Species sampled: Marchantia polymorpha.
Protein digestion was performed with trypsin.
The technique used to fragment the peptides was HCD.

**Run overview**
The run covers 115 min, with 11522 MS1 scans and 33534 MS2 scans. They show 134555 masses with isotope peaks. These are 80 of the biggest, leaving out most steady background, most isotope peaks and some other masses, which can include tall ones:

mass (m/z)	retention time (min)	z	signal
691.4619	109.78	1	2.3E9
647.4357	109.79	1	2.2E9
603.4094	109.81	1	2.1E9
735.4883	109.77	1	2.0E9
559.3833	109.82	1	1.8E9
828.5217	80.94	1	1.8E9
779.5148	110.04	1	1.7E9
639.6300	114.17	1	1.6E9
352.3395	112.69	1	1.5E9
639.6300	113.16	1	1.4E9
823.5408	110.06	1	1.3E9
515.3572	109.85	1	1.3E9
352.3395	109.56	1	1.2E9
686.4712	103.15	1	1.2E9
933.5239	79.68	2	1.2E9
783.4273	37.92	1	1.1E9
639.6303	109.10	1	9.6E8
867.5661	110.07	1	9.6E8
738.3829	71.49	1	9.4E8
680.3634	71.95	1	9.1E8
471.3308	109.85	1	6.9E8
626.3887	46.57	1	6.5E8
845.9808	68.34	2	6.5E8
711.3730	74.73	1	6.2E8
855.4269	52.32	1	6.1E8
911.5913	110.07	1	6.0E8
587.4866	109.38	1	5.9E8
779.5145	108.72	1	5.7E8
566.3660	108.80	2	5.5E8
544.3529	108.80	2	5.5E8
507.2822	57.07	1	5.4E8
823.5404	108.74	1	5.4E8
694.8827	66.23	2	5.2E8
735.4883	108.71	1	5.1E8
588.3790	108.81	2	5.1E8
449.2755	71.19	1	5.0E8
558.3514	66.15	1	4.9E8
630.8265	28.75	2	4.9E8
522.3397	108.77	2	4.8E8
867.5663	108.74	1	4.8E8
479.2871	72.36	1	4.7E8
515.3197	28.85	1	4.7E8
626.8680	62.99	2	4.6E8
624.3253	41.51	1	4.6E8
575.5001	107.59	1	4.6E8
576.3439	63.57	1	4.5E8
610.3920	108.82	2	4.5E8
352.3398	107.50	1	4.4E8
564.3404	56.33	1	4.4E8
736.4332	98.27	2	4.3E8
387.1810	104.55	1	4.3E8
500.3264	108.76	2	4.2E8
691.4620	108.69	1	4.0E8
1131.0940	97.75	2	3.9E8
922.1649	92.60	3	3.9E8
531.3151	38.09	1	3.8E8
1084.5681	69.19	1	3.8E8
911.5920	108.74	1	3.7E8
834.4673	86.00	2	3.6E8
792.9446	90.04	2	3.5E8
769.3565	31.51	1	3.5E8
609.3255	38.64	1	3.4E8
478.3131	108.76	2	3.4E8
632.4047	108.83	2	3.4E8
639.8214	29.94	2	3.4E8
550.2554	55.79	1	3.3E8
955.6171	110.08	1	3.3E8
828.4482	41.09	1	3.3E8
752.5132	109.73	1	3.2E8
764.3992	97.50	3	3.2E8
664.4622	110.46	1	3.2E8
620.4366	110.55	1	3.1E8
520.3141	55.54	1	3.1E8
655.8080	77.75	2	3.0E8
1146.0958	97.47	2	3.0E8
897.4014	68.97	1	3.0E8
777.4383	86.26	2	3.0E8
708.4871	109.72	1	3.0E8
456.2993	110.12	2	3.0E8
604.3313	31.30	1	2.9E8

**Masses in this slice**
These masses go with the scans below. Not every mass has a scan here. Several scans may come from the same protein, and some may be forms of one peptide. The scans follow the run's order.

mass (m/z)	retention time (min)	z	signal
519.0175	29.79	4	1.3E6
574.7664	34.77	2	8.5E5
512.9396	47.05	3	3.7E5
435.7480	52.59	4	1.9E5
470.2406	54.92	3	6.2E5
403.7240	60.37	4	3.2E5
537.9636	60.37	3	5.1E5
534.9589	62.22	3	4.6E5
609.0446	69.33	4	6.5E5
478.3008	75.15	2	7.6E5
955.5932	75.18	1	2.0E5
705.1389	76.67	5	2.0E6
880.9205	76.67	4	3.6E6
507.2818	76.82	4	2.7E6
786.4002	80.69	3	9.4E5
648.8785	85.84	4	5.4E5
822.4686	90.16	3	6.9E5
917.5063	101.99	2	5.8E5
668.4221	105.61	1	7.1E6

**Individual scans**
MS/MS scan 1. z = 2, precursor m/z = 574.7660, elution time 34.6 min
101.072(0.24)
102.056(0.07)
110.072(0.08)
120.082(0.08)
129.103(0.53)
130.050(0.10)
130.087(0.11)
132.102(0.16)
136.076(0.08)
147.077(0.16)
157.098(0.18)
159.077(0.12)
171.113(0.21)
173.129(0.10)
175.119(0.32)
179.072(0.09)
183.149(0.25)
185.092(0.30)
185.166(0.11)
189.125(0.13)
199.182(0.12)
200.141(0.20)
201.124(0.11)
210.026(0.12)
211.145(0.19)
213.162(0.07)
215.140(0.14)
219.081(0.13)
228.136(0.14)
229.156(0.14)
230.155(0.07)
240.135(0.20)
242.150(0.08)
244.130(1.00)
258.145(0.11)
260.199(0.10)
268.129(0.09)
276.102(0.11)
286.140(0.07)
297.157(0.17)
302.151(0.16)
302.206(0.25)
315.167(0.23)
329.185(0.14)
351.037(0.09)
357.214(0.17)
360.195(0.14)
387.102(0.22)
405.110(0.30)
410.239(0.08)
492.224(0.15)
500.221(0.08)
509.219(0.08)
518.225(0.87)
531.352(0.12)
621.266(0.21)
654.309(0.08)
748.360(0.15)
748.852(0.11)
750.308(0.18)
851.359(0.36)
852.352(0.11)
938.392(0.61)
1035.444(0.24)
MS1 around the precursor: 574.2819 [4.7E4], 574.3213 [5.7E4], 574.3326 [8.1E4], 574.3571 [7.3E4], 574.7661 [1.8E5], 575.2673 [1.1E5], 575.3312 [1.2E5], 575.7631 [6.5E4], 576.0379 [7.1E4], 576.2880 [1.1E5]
Interpretation: IPSTEEMADR (99%)
From: 5-methyltetrahydropteroyltriglutamate--homocysteine S-methyltransferase (Mp_1g04570, A0AAF6ALH6)
Peak assignments:
m/z 102.06: immonium E
m/z 175.12: y1
m/z 183.15: a2
m/z 211.15: b2
m/z 268.13: internal PST-18
m/z 286.14: internal PST
m/z 492.22: y4
m/z 509.22: y9-18^2
m/z 518.23: y9^2
m/z 621.27: y5
m/z 750.31: y6
m/z 851.36: y7
m/z 938.39: y8
m/z 1035.44: y9

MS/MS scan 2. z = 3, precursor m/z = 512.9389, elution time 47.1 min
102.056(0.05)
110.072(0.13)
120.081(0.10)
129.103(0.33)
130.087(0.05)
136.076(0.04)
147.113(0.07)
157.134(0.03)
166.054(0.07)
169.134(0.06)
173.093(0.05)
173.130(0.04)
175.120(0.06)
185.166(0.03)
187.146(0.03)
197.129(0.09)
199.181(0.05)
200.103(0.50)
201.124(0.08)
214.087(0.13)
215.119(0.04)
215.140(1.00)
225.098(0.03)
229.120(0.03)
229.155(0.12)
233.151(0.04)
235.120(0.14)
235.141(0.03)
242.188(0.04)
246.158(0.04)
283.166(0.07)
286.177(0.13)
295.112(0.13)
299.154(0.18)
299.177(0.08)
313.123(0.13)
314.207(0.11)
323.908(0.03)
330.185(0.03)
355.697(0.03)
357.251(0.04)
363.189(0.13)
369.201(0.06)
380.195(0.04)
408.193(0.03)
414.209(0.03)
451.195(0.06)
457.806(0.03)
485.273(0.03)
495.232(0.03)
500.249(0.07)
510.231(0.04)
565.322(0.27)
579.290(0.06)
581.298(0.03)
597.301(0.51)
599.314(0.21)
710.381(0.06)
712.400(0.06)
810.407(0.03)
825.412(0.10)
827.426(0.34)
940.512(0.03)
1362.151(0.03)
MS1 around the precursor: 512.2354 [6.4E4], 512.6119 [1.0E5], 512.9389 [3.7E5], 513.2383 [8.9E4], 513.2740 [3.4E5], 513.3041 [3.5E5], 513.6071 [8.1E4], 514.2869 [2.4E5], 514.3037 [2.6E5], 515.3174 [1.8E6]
Interpretation: KGALDGGLDIPHSEK (99%)
From: Large ribosomal subunit protein uL18 C-terminal eukaryotes domain-containing protein (AXG93_406s1560, A0A176VBC0)
Peak assignments:
m/z 102.06: immonium E
m/z 110.07: immonium H
m/z 120.08: b3-18^2
m/z 129.10: y1-18
m/z 130.09: y1-17
m/z 147.11: y1
m/z 173.09: y3-18^2
m/z 299.15: y5^2
m/z 355.70: y6^2
m/z 363.19: y3
m/z 451.20: internal PHSE
m/z 485.27: b5
m/z 500.25: y4
m/z 579.29: y5-18
m/z 581.30: b7-18
m/z 597.30: y5
m/z 599.31: b7
m/z 710.38: y6
m/z 712.40: b8
m/z 810.41: b9-17
m/z 825.41: y7
m/z 827.43: b9
m/z 940.51: b10

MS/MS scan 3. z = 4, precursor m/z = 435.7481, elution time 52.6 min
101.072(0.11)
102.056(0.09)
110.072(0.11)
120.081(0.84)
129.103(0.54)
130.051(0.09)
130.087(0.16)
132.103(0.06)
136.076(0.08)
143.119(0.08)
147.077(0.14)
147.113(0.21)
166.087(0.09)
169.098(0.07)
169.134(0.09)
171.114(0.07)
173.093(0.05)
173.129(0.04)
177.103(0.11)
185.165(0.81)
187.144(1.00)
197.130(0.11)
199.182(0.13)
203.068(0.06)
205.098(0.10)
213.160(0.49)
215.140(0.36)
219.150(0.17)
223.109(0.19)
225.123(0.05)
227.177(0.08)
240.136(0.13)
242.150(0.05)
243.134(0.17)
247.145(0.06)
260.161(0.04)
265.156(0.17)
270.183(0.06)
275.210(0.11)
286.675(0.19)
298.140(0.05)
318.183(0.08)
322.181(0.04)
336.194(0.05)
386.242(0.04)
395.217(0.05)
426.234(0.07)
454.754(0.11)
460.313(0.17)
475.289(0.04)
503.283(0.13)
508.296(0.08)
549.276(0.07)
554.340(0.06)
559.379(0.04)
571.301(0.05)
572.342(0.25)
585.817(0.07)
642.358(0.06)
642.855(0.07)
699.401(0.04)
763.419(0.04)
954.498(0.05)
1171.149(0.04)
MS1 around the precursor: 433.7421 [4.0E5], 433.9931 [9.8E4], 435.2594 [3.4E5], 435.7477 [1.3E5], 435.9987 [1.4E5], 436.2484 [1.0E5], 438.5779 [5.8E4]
Interpretation: TLELIKEHGFPAEKK (99%)
From: 5-methyltetrahydropteroyltriglutamate--homocysteine S-methyltransferase (Mp_1g04570, A0AAF6ALH6)
Peak assignments:
m/z 102.06: immonium E
m/z 110.07: immonium H
m/z 120.08: immonium F
m/z 129.10: y1-18
m/z 130.09: y1-17
m/z 147.11: y1
m/z 187.14: a2
m/z 197.13: b2-18
m/z 215.14: b2
m/z 275.21: y2
m/z 286.68: y5^2
m/z 298.14: internal PAE
m/z 386.24: y3-18
m/z 426.23: internal PAEK
m/z 475.29: y4
m/z 572.34: y5
m/z 585.82: y10^2
m/z 642.36: y11^2
m/z 642.86: y11^2 M+1
m/z 763.42: y13^2

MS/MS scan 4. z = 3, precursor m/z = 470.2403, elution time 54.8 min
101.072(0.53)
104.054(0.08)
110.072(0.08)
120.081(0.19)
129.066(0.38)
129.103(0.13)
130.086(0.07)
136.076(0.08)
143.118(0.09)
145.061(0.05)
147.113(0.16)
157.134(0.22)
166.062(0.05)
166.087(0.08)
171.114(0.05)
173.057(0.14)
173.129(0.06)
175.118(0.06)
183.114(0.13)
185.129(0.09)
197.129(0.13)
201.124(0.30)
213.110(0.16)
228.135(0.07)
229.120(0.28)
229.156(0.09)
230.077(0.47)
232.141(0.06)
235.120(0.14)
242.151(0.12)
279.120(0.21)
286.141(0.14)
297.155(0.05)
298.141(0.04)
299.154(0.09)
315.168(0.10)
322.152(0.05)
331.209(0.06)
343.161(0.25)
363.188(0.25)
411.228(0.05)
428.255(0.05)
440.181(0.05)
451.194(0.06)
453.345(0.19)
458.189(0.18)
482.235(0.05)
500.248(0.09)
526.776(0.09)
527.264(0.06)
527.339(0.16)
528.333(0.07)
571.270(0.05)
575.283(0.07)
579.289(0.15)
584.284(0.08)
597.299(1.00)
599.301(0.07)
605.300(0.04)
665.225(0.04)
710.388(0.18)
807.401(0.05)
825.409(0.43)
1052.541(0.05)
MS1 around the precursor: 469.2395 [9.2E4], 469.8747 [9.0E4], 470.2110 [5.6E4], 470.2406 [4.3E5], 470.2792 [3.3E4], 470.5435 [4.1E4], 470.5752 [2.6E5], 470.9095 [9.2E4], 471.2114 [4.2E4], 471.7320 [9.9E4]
Relative to scan 2, the neutral mass is about 128.10 Da lighter. Shared peaks include that scan's y1, y3, y4, y5, y5^2, y6 and y7.
Interpretation: GALDGGLDIPHSEK (99%)
From: Large ribosomal subunit protein uL18 C-terminal eukaryotes domain-containing protein (AXG93_406s1560, A0A176VBC0)
Peak assignments:
m/z 101.07: a2
m/z 110.07: immonium H
m/z 129.07: b2
m/z 129.10: y1-18
m/z 130.09: y1-17
m/z 143.12: internal GL-28
m/z 145.06: internal DG-28
m/z 147.11: y1
m/z 157.13: internal AL-28
m/z 171.11: internal GL
m/z 173.06: internal DG
m/z 185.13: internal AL
m/z 201.12: internal LD-28
m/z 228.14: internal GGL
m/z 229.12: internal LD
m/z 230.08: internal DGG
m/z 235.12: internal PH
m/z 242.15: b3
m/z 286.14: internal LDG
m/z 299.15: y5^2
m/z 322.15: internal PHS
m/z 343.16: internal LDGG
m/z 363.19: y3
m/z 451.19: internal PHSE
m/z 482.24: y4-18
m/z 500.25: y4
m/z 526.78: y10^2
m/z 575.28: y11-18^2
m/z 579.29: y5-18
m/z 584.28: y11^2
m/z 597.30: y5
m/z 710.39: y6
m/z 807.40: y7-18
m/z 825.41: y7
m/z 1052.54: y10

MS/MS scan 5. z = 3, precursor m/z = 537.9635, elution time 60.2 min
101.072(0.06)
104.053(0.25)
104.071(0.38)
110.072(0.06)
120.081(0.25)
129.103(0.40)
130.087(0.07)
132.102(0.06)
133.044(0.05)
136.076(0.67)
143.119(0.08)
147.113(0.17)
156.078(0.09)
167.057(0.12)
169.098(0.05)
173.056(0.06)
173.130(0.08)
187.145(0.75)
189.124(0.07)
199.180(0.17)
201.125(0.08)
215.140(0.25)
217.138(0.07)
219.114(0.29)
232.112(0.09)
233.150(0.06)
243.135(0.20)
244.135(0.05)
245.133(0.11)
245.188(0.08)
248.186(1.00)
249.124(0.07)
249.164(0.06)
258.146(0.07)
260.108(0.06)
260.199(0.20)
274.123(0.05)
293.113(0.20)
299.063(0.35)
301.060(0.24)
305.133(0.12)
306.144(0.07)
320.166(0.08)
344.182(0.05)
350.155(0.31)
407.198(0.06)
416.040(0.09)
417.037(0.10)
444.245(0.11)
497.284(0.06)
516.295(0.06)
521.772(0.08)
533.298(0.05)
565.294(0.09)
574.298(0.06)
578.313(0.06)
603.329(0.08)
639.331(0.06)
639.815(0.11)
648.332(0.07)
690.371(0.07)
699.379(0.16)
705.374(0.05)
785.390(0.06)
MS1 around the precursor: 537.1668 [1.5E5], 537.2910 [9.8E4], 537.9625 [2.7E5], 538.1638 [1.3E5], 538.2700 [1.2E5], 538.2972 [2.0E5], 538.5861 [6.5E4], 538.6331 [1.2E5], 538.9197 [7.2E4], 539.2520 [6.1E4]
Against scan 3, this peptide measures about 128.09 Da lighter. Shared peaks include scan 3's b2 and y1. Moved by the same mass, divided by the ion's charge: scan 3's y5 to 444.25 (y4 here), y10^2 to 521.77 (y9^2 here), y11^2 to 578.31 (y10^2 here), y13^2 to 699.38 (y12^2 here).
Interpretation: TLELIKEHGFPAEK (99%)
From: 5-methyltetrahydropteroyltriglutamate--homocysteine S-methyltransferase (Mp_1g04570, A0AAF6ALH6)
Peak assignments:
m/z 110.07: immonium H
m/z 120.08: immonium F
m/z 129.10: y1-18
m/z 130.09: y1-17
m/z 147.11: y1
m/z 187.15: a2
m/z 215.14: b2
m/z 258.15: y2-18
m/z 344.18: b3
m/z 444.25: y4
m/z 521.77: y9^2
m/z 578.31: y10^2
m/z 648.33: y6
m/z 690.37: y12-18^2
m/z 699.38: y12^2
m/z 785.39: y7

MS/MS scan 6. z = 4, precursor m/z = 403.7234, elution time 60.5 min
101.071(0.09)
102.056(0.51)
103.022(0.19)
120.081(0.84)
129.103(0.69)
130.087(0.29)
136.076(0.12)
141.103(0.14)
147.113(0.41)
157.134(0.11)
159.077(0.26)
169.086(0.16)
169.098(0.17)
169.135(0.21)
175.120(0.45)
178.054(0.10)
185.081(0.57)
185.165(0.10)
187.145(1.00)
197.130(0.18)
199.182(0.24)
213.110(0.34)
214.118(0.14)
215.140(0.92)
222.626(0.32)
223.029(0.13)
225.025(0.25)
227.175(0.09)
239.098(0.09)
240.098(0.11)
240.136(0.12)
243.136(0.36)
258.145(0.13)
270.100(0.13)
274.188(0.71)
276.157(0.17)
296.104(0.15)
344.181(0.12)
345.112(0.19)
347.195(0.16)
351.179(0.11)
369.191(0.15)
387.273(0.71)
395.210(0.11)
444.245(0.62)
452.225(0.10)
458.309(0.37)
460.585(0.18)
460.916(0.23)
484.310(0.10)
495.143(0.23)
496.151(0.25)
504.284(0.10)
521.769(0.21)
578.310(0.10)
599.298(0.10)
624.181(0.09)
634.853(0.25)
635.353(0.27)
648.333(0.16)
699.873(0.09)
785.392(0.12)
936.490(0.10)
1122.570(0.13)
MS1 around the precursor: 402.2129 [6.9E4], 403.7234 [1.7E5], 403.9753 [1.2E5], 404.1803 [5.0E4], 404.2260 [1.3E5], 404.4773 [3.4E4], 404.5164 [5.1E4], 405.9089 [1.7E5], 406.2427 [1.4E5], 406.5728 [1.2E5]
The same neutral mass as scan 5, at another charge and at about the same time. Recurring here: that scan's b2, b3, y1, y4, y6, y7, y9^2 and y10^2.
Interpretation: TLELIKEHGFPAEK (99%)
From: 5-methyltetrahydropteroyltriglutamate--homocysteine S-methyltransferase (Mp_1g04570, A0AAF6ALH6)
Peak assignments:
m/z 102.06: immonium E
m/z 120.08: immonium F
m/z 129.10: y1-18
m/z 130.09: y1-17
m/z 147.11: y1
m/z 187.15: a2
m/z 197.13: b2-18
m/z 215.14: b2
m/z 222.63: y4^2
m/z 258.15: y2-18
m/z 276.16: y2
m/z 344.18: b3
m/z 347.20: y3
m/z 444.25: y4
m/z 452.23: internal KEHG
m/z 484.31: internal ELIK
m/z 504.28: y13^3
m/z 521.77: y9^2
m/z 578.31: y10^2
m/z 634.85: y11^2
m/z 635.35: y11^2 M+1
m/z 648.33: y6
m/z 785.39: y7

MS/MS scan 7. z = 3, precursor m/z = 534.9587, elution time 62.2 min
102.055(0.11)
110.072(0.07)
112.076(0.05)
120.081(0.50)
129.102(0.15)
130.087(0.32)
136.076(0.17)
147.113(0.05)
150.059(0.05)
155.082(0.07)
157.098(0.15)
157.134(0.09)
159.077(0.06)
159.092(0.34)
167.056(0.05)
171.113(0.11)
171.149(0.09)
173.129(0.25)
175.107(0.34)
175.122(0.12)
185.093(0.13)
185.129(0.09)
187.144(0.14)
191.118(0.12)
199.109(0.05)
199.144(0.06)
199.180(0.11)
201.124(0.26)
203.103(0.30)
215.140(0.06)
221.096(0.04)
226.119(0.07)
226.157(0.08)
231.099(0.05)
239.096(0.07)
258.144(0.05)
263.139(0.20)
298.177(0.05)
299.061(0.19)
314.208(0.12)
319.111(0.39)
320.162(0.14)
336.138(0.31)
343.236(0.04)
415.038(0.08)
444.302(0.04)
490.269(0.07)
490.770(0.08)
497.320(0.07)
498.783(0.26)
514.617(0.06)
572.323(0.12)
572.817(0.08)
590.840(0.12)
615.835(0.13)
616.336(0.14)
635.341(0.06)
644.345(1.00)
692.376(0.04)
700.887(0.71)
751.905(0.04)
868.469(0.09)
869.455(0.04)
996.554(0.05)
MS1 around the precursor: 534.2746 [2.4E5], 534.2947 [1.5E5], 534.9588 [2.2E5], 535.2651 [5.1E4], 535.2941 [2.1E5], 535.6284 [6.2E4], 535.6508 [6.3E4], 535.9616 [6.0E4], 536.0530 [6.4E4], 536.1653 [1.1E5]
Interpretation: TTIGSFPQTPELRR (99%)
From: 5-methyltetrahydropteroyltriglutamate--homocysteine S-methyltransferase (Mp_1g04570, A0AAF6ALH6)
Peak assignments:
m/z 102.06: immonium E
m/z 120.08: immonium F
m/z 171.11: internal IG
m/z 175.11: a2
m/z 175.12: y1
m/z 185.09: b2-18
m/z 187.14: internal TI-28
m/z 199.11: internal TP
m/z 203.10: b2
m/z 215.14: internal TI
m/z 226.12: internal PQ
m/z 258.14: internal IGS
m/z 298.18: b3-18
m/z 444.30: y3
m/z 490.27: y8-17^2
m/z 490.77: y8-17^2 M+1
m/z 498.78: y8^2
m/z 572.32: y9^2
m/z 615.84: y10^2
m/z 616.34: y10^2 M+1
m/z 635.34: y11-18^2
m/z 644.35: y11^2
m/z 692.38: y12-17^2
m/z 700.89: y12^2
m/z 996.55: y8

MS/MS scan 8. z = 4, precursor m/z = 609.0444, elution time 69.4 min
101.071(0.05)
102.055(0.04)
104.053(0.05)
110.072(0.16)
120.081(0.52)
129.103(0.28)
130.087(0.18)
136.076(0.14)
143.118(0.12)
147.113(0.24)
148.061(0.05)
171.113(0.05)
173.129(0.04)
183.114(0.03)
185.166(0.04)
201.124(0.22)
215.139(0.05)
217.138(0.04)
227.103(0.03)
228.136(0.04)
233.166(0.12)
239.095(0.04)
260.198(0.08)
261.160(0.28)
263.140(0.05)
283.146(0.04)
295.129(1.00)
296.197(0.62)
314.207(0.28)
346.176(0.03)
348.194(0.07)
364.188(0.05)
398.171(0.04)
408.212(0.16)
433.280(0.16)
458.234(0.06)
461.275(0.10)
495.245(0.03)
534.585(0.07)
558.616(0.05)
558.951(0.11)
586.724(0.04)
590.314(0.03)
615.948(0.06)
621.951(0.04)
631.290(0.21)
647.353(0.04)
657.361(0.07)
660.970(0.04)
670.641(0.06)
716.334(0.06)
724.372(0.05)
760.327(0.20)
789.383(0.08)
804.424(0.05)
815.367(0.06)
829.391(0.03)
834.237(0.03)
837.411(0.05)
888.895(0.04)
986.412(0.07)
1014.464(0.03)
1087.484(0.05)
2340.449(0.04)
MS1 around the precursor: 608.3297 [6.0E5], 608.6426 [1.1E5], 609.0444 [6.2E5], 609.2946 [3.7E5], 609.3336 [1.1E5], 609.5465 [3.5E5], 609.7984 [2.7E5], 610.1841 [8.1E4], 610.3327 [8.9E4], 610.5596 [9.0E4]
Interpretation: MLRDDEPEKYQSHFSYFIK (99%)
From: Large ribosomal subunit protein uL18 C-terminal eukaryotes domain-containing protein (AXG93_406s1560, A0A176VBC0)
Peak assignments:
m/z 101.07: immonium Q
m/z 102.06: immonium E
m/z 104.05: immonium M
m/z 110.07: immonium H
m/z 120.08: immonium F
m/z 129.10: y1-18
m/z 130.09: y1-17
m/z 136.08: immonium Y
m/z 147.11: y1
m/z 201.12: b3^2
m/z 217.14: a2
m/z 260.20: y2
m/z 398.17: internal FSY
m/z 558.62: y13^3
m/z 621.95: b15^3
m/z 631.29: b5
m/z 657.36: y5
m/z 724.37: y11^2
m/z 760.33: b6
m/z 804.42: y6
m/z 815.37: b13^2
m/z 837.41: y13^2
m/z 888.90: b14^2
m/z 986.41: b8
m/z 1087.48: b17^2

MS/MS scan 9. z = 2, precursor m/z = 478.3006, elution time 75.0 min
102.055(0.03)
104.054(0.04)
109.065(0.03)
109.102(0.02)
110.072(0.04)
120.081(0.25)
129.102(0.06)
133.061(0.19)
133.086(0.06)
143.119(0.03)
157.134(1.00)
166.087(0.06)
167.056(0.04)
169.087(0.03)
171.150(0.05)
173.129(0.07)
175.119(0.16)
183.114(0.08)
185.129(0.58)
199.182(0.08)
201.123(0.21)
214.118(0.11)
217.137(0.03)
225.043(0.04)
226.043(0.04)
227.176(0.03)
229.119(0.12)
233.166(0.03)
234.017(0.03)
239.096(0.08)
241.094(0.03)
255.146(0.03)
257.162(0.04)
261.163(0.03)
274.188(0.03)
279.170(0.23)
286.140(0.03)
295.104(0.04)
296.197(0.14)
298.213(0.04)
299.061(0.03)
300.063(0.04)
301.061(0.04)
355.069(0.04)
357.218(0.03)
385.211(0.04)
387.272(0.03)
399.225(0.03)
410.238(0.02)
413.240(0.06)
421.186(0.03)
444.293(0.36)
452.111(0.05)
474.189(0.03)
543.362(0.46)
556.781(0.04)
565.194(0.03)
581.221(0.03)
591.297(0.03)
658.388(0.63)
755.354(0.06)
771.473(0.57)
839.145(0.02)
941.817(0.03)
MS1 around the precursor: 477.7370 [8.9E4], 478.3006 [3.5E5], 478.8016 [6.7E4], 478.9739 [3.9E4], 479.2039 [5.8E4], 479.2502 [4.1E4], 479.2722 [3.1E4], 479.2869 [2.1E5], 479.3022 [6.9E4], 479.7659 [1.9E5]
Interpretation: ALLDVGLVR (99%)
From: Large ribosomal subunit protein uL18 C-terminal eukaryotes domain-containing protein (AXG93_406s1560, A0A176VBC0)
Peak assignments:
m/z 157.13: a2
m/z 175.12: y1
m/z 185.13: b2
m/z 199.18: internal LL-28
m/z 201.12: internal LD-28
m/z 227.18: internal LL
m/z 229.12: internal LD
m/z 257.16: y2-17
m/z 274.19: y2
m/z 298.21: b3
m/z 385.21: internal LDVG
m/z 387.27: y3
m/z 413.24: b4
m/z 444.29: y4
m/z 543.36: y5
m/z 658.39: y6
m/z 771.47: y7

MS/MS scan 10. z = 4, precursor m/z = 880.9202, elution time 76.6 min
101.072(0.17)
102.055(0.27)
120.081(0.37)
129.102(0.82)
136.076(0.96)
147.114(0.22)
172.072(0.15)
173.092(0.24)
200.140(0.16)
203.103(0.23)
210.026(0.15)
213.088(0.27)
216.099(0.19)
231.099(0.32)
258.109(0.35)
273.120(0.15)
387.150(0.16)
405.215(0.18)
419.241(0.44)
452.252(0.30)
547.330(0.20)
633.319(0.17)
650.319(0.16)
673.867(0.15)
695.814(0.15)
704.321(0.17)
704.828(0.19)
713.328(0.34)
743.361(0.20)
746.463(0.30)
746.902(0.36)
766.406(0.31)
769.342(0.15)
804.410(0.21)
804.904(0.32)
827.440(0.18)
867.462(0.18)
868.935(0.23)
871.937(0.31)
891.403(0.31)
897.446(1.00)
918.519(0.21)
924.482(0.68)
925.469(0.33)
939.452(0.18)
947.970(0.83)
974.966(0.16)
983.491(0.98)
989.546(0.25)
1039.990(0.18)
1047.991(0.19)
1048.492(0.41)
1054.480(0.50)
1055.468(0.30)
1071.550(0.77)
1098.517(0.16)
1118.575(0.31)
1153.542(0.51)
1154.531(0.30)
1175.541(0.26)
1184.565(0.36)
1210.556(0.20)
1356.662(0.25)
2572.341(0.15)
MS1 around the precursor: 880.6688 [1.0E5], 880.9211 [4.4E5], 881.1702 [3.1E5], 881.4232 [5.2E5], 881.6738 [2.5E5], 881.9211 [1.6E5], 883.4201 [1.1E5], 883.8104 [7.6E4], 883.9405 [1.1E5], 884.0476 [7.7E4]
Interpretation: KFELDEEYVGNTEATGEDFNIEAGDAKKPFR selected as M+1 (98%)
From: Large ribosomal subunit protein uL18 C-terminal eukaryotes domain-containing protein (AXG93_406s1560, A0A176VBC0)
Peak assignments:
m/z 102.06: immonium E
m/z 120.08: immonium F
m/z 136.08: immonium Y
m/z 172.07: internal GN
m/z 173.09: internal AT
m/z 200.14: internal AK
m/z 203.10: internal TE-28
m/z 213.09: internal TE-18
m/z 216.10: internal NT
m/z 231.10: internal TE
m/z 258.11: internal EAG
m/z 273.12: internal GNT
m/z 405.22: b3
m/z 419.24: y3
m/z 547.33: y4
m/z 633.32: b5
m/z 704.32: b12-18^2
m/z 704.83: b12-17^2
m/z 713.33: b12^2
m/z 746.46: y6
m/z 746.90: y13^2
m/z 769.34: b13-17^2
m/z 804.41: y14^2
m/z 868.94: y15^2
m/z 891.40: b7
m/z 897.45: y16^2
m/z 918.52: y8
m/z 939.45: y17-17^2
m/z 947.97: y17^2
m/z 974.97: y18-17^2
m/z 983.49: y18^2
m/z 989.55: y9
m/z 1047.99: y19^2
m/z 1048.49: y19^2 M+1
m/z 1054.48: b8
m/z 1098.52: y20^2
m/z 1118.58: y10
m/z 1153.54: b9
m/z 1175.54: y22-17^2
m/z 1210.56: b10

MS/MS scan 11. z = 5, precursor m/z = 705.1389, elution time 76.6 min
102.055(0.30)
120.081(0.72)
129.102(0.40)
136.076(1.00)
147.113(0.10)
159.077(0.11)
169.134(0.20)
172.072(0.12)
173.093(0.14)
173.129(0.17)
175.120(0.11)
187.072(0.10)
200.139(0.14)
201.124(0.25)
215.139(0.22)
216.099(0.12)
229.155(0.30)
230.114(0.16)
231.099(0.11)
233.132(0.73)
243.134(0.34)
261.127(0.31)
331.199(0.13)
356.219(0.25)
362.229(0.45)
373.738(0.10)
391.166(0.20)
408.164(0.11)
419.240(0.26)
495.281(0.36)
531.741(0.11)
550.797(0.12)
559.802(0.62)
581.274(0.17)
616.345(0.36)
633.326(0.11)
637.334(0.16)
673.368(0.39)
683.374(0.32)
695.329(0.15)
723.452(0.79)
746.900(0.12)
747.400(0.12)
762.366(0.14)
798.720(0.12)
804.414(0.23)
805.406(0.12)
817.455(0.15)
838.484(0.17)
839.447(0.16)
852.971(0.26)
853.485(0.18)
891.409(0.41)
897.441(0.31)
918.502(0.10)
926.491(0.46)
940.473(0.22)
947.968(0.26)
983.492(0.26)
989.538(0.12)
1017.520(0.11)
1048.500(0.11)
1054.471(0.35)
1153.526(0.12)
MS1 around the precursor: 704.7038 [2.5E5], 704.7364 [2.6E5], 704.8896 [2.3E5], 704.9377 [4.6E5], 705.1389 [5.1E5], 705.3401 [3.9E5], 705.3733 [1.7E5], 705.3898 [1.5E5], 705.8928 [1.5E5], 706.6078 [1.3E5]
Interpretation: KFELDEEYVGNTEATGEDFNIEAGDAKKPFR selected as M+2 (98%)
From: Large ribosomal subunit protein uL18 C-terminal eukaryotes domain-containing protein (AXG93_406s1560, A0A176VBC0)
Peak assignments:
m/z 102.06: immonium E
m/z 120.08: immonium F
m/z 136.08: immonium Y
m/z 159.08: internal TG
m/z 172.07: internal GN
m/z 173.09: internal AT
m/z 175.12: y1
m/z 187.07: internal GE
m/z 200.14: internal AK
m/z 215.14: internal EL-28
m/z 216.10: internal NT
m/z 230.11: internal ATG
m/z 231.10: internal TE
m/z 243.13: internal EL
m/z 373.74: y6^2
m/z 419.24: y3
m/z 495.28: y9^2
m/z 550.80: y10-18^2
m/z 559.80: y10^2
m/z 616.35: y11^2
m/z 633.33: b5
m/z 673.37: y12^2
m/z 746.90: y13^2
m/z 747.40: y13^2 M+1
m/z 762.37: b6
m/z 804.41: y14^2
m/z 891.41: b7
m/z 897.44: y16^2
m/z 947.97: y17^2
m/z 983.49: y18^2
m/z 1054.47: b8

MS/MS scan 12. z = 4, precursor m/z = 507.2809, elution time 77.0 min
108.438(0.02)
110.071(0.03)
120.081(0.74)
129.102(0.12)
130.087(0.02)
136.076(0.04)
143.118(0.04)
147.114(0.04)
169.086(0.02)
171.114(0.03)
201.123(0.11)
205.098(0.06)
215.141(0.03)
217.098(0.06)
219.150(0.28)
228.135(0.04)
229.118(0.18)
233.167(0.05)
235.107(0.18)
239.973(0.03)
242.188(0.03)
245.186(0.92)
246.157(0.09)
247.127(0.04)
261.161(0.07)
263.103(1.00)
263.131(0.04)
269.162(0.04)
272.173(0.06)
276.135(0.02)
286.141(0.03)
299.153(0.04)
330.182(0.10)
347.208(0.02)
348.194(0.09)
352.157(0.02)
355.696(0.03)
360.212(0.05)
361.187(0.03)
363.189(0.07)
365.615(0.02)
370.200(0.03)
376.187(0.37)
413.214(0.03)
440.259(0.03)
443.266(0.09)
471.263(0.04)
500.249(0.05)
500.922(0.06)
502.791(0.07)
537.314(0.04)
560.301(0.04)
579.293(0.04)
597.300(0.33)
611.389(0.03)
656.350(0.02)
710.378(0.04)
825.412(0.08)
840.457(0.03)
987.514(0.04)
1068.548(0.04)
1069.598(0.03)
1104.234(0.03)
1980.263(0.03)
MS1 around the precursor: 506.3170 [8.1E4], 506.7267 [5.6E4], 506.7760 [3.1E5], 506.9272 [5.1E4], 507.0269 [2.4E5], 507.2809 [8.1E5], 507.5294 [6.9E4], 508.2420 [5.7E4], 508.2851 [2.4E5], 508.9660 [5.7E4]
Interpretation: VFGALKGALDGGLDIPHSEK selected as M+2 (90%)
From: Large ribosomal subunit protein uL18 C-terminal eukaryotes domain-containing protein (AXG93_406s1560, A0A176VBC0)
Peak assignments:
m/z 110.07: immonium H
m/z 120.08: immonium F
m/z 129.10: y1-18
m/z 130.09: y1-17
m/z 147.11: y1
m/z 219.15: a2
m/z 228.14: internal GGL
m/z 276.14: internal FGA
m/z 286.14: internal LDG
m/z 299.15: y5^2
m/z 355.70: y6^2
m/z 363.19: y3
m/z 413.21: y7^2
m/z 500.25: y4
m/z 579.29: y5-18
m/z 597.30: y5
m/z 710.38: y6
m/z 825.41: y7

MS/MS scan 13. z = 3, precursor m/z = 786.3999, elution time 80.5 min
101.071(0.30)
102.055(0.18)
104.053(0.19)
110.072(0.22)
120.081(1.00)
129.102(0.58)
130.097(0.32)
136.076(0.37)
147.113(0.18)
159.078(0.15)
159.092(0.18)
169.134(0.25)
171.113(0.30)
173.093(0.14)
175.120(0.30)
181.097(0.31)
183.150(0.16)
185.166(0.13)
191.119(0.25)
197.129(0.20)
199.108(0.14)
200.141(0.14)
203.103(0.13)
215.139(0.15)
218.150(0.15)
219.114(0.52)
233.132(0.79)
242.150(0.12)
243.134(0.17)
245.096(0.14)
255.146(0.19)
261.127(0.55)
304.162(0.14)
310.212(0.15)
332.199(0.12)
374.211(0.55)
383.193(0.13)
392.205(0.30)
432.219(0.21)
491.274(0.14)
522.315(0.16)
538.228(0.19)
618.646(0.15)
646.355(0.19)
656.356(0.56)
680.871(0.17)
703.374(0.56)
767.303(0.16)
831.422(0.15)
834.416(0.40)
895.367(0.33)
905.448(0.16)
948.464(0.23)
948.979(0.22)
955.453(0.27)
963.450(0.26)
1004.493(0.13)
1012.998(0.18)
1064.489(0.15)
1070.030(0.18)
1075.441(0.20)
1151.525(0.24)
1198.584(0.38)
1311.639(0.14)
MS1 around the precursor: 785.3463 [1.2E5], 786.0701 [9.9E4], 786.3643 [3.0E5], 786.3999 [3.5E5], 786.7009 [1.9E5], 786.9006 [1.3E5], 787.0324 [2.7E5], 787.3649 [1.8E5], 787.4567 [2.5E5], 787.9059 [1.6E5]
Interpretation: FALESFWDGKSSAEDLKQVAK selected as M+1 (85%); else something else (15%)
From: 5-methyltetrahydropteroyltriglutamate--homocysteine S-methyltransferase (Mp_1g04570, A0AAF6ALH6)
Peak assignments:
m/z 101.07: immonium Q
m/z 102.06: immonium E
m/z 120.08: immonium F
m/z 129.10: y1-18
m/z 147.11: y1
m/z 159.09: immonium W
m/z 191.12: a2
m/z 200.14: y2-18
m/z 218.15: y2
m/z 219.11: b2
m/z 332.20: b3
m/z 680.87: y13^2
m/z 831.42: y15^2
m/z 948.46: y17^2
m/z 1004.49: y18-17^2
m/z 1013.00: y18^2
m/z 1070.03: b19^2

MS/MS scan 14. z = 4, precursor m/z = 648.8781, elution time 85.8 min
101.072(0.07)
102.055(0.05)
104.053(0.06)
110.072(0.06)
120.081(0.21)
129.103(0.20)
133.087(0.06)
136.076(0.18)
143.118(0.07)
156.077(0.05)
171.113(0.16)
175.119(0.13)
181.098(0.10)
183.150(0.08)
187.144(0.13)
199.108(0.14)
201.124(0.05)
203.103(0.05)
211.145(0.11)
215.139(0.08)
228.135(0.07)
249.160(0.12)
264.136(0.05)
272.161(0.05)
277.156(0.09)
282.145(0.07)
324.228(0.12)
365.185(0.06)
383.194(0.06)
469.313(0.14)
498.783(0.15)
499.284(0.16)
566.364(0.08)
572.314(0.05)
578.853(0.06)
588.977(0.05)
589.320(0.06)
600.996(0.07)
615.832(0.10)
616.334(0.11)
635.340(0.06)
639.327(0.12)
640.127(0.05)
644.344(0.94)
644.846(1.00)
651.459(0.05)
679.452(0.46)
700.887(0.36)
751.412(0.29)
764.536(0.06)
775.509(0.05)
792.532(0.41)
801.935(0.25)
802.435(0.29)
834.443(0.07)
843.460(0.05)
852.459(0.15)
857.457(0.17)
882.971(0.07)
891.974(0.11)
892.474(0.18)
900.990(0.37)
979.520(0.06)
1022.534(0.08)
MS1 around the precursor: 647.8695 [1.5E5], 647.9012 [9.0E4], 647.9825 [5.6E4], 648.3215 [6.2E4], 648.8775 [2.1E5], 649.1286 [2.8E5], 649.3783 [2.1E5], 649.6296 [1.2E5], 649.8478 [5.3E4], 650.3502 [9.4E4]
Relative to scan 7, this peptide measures about 989.63 Da heavier. Recurring here: that scan's y1, y8^2, y9^2, y10^2, y11^2 and y12^2.
Interpretation: KLNLPILPTTTIGSFPQTPELRR (99%)
From: 5-methyltetrahydropteroyltriglutamate--homocysteine S-methyltransferase (Mp_1g04570, A0AAF6ALH6)
Peak assignments:
m/z 101.07: immonium Q
m/z 102.06: immonium E
m/z 120.08: immonium F
m/z 143.12: internal IG-28
m/z 171.11: internal IG
m/z 175.12: y1
m/z 181.10: internal PT-18
m/z 183.15: internal LP-28
m/z 187.14: internal TI-28
m/z 199.11: internal PT
m/z 203.10: internal TT
m/z 211.15: internal LP
m/z 215.14: internal TI
m/z 228.14: internal LN
m/z 272.16: internal TIG
m/z 324.23: internal LPI
m/z 469.31: b4
m/z 498.78: y8^2
m/z 499.28: y8^2 M+1
m/z 566.36: b5
m/z 572.31: y9^2
m/z 601.00: y16^3
m/z 615.83: y10^2
m/z 616.33: y10^2 M+1
m/z 635.34: y11-18^2
m/z 644.34: y11^2
m/z 644.85: y11^2 M+1
m/z 651.46: a6
m/z 679.45: b6
m/z 700.89: y12^2
m/z 751.41: y13^2
m/z 764.54: a7
m/z 775.51: b7-17
m/z 792.53: b7
m/z 801.94: y14^2
m/z 802.44: y14^2 M+1
m/z 843.46: y15-18^2
m/z 852.46: y15^2
m/z 891.97: y16-18^2
m/z 892.47: y16-17^2
m/z 900.99: y16^2
m/z 979.52: y8-17

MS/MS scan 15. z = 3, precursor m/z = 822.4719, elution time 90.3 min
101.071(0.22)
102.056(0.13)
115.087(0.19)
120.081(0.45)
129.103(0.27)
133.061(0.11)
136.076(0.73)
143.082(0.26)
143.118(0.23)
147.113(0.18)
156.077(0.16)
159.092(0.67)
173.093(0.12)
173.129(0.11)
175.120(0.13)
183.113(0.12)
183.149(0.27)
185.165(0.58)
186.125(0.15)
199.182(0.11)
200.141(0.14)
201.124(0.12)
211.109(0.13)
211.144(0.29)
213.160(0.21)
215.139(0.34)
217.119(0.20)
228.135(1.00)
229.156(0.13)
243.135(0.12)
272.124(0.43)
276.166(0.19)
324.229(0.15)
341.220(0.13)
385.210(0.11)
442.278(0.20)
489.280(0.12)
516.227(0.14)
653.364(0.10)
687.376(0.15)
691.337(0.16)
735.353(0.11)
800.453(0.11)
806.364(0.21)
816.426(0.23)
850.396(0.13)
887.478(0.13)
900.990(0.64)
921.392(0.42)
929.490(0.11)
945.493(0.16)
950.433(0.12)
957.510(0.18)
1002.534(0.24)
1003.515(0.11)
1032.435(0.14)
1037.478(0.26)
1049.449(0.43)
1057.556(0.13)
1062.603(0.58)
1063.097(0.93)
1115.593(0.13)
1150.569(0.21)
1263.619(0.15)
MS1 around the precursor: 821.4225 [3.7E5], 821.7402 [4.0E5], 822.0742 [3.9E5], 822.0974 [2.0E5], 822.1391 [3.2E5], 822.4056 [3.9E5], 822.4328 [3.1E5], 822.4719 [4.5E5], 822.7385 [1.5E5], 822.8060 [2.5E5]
Interpretation: LNLPILPTTTIGSFPQTPELRR selected as M+1 (60%); else something else (40%)
From: 5-methyltetrahydropteroyltriglutamate--homocysteine S-methyltransferase (Mp_1g04570, A0AAF6ALH6), if the peptide is right
Peak assignments:
m/z 101.07: immonium Q
m/z 102.06: immonium E
m/z 120.08: immonium F
m/z 175.12: y1
m/z 200.14: a2
m/z 211.11: b2-17
m/z 228.14: b2
m/z 324.23: internal LPI
m/z 341.22: b3
m/z 900.99: y16^2
m/z 1062.60: y19^2
m/z 1063.10: y19^2 M+1

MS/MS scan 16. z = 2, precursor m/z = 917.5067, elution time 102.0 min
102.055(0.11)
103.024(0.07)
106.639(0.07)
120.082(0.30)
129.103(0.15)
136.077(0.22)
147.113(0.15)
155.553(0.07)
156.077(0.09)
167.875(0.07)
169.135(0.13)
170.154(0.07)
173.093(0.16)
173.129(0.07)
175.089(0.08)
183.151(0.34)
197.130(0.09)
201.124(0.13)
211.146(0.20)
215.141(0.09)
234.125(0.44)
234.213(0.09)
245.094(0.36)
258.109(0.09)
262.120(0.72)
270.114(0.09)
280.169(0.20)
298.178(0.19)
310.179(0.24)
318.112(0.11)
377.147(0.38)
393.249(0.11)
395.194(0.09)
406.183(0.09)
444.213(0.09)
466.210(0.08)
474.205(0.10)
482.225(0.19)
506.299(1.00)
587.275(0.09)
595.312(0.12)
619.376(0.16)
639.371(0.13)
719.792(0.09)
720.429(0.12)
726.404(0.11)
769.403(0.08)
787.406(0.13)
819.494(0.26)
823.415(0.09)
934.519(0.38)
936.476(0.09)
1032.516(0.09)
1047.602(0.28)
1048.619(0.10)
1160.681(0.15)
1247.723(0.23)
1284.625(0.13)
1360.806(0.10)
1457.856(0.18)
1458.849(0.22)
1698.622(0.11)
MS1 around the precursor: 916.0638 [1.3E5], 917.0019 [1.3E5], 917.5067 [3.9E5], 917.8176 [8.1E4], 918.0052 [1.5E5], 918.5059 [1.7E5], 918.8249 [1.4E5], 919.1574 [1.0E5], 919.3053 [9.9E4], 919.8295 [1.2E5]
Interpretation: NFDPLSLLDSILPVYK (99%)
From: 5-methyltetrahydropteroyltriglutamate--homocysteine S-methyltransferase (Mp_1g04570, A0AAF6ALH6)
Peak assignments:
m/z 120.08: immonium F
m/z 129.10: y1-18
m/z 136.08: immonium Y
m/z 147.11: y1
m/z 173.13: internal LS-28
m/z 183.15: internal PL-28
m/z 201.12: internal LS
m/z 211.15: internal PL
m/z 234.13: a2
m/z 245.09: b2-17
m/z 262.12: b2
m/z 298.18: internal PLS
m/z 310.18: y2
m/z 377.15: b3
m/z 474.21: b4
m/z 506.30: y4
m/z 587.28: b5
m/z 619.38: y5
m/z 639.37: internal PLSLLD
m/z 720.43: y13-18^2
m/z 769.40: b7-18
m/z 787.41: b7
m/z 819.49: y7
m/z 934.52: y8
m/z 1047.60: y9
m/z 1160.68: y10
m/z 1247.72: y11
m/z 1360.81: y12
m/z 1457.86: y13
m/z 1458.85: y13 M+1

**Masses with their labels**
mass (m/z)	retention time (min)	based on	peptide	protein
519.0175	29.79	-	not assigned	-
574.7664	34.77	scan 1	IPSTEEMADR	5-methyltetrahydropteroyltriglutamate--homocysteine S-methyltransferase (A0AAF6ALH6)
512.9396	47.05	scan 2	KGALDGGLDIPHSEK	Large ribosomal subunit protein uL18 C-terminal eukaryotes domain-containing protein (A0A176VBC0)
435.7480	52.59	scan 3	TLELIKEHGFPAEKK	5-methyltetrahydropteroyltriglutamate--homocysteine S-methyltransferase (A0AAF6ALH6)
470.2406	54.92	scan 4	GALDGGLDIPHSEK	Large ribosomal subunit protein uL18 C-terminal eukaryotes domain-containing protein (A0A176VBC0)
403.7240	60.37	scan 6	TLELIKEHGFPAEK	5-methyltetrahydropteroyltriglutamate--homocysteine S-methyltransferase (A0AAF6ALH6)
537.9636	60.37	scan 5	TLELIKEHGFPAEK	5-methyltetrahydropteroyltriglutamate--homocysteine S-methyltransferase (A0AAF6ALH6)
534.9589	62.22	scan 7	TTIGSFPQTPELRR	5-methyltetrahydropteroyltriglutamate--homocysteine S-methyltransferase (A0AAF6ALH6)
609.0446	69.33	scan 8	MLRDDEPEKYQSHFSYFIK	Large ribosomal subunit protein uL18 C-terminal eukaryotes domain-containing protein (A0A176VBC0)
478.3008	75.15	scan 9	ALLDVGLVR	Large ribosomal subunit protein uL18 C-terminal eukaryotes domain-containing protein (A0A176VBC0)
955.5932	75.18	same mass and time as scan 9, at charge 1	ALLDVGLVR	Large ribosomal subunit protein uL18 C-terminal eukaryotes domain-containing protein (A0A176VBC0)
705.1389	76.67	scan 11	KFELDEEYVGNTEATGEDFNIEAGDAKKPFR selected as M+2	Large ribosomal subunit protein uL18 C-terminal eukaryotes domain-containing protein (A0A176VBC0)
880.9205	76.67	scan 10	KFELDEEYVGNTEATGEDFNIEAGDAKKPFR selected as M+1	Large ribosomal subunit protein uL18 C-terminal eukaryotes domain-containing protein (A0A176VBC0)
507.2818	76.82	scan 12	VFGALKGALDGGLDIPHSEK selected as M+2	Large ribosomal subunit protein uL18 C-terminal eukaryotes domain-containing protein (A0A176VBC0)
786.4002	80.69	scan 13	FALESFWDGKSSAEDLKQVAK selected as M+1	5-methyltetrahydropteroyltriglutamate--homocysteine S-methyltransferase (A0AAF6ALH6)
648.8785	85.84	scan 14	KLNLPILPTTTIGSFPQTPELRR	5-methyltetrahydropteroyltriglutamate--homocysteine S-methyltransferase (A0AAF6ALH6)
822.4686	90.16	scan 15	LNLPILPTTTIGSFPQTPELRR selected as M+1 (uncertain)	5-methyltetrahydropteroyltriglutamate--homocysteine S-methyltransferase (A0AAF6ALH6), if the peptide is right
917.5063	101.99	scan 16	NFDPLSLLDSILPVYK	5-methyltetrahydropteroyltriglutamate--homocysteine S-methyltransferase (A0AAF6ALH6)
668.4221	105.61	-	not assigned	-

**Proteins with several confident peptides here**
- Scans 1, 3, 5, 6, 7, 13, 14 and 16: 7 peptides of 5-methyltetrahydropteroyltriglutamate--homocysteine S-methyltransferase (Mp_1g04570, A0AAF6ALH6). These scans cover residues 99-119, 254-269, 353-367, 506-528 and 785-794 of its 845 residues. Scan 15 may belong here too.
- Scans 2, 4, 8, 9, 10, 11 and 12: 6 peptides of Large ribosomal subunit protein uL18 C-terminal eukaryotes domain-containing protein (AXG93_406s1560, A0A176VBC0). These scans cover residues 136-175, 182-201 and 233-251 of its 318 residues.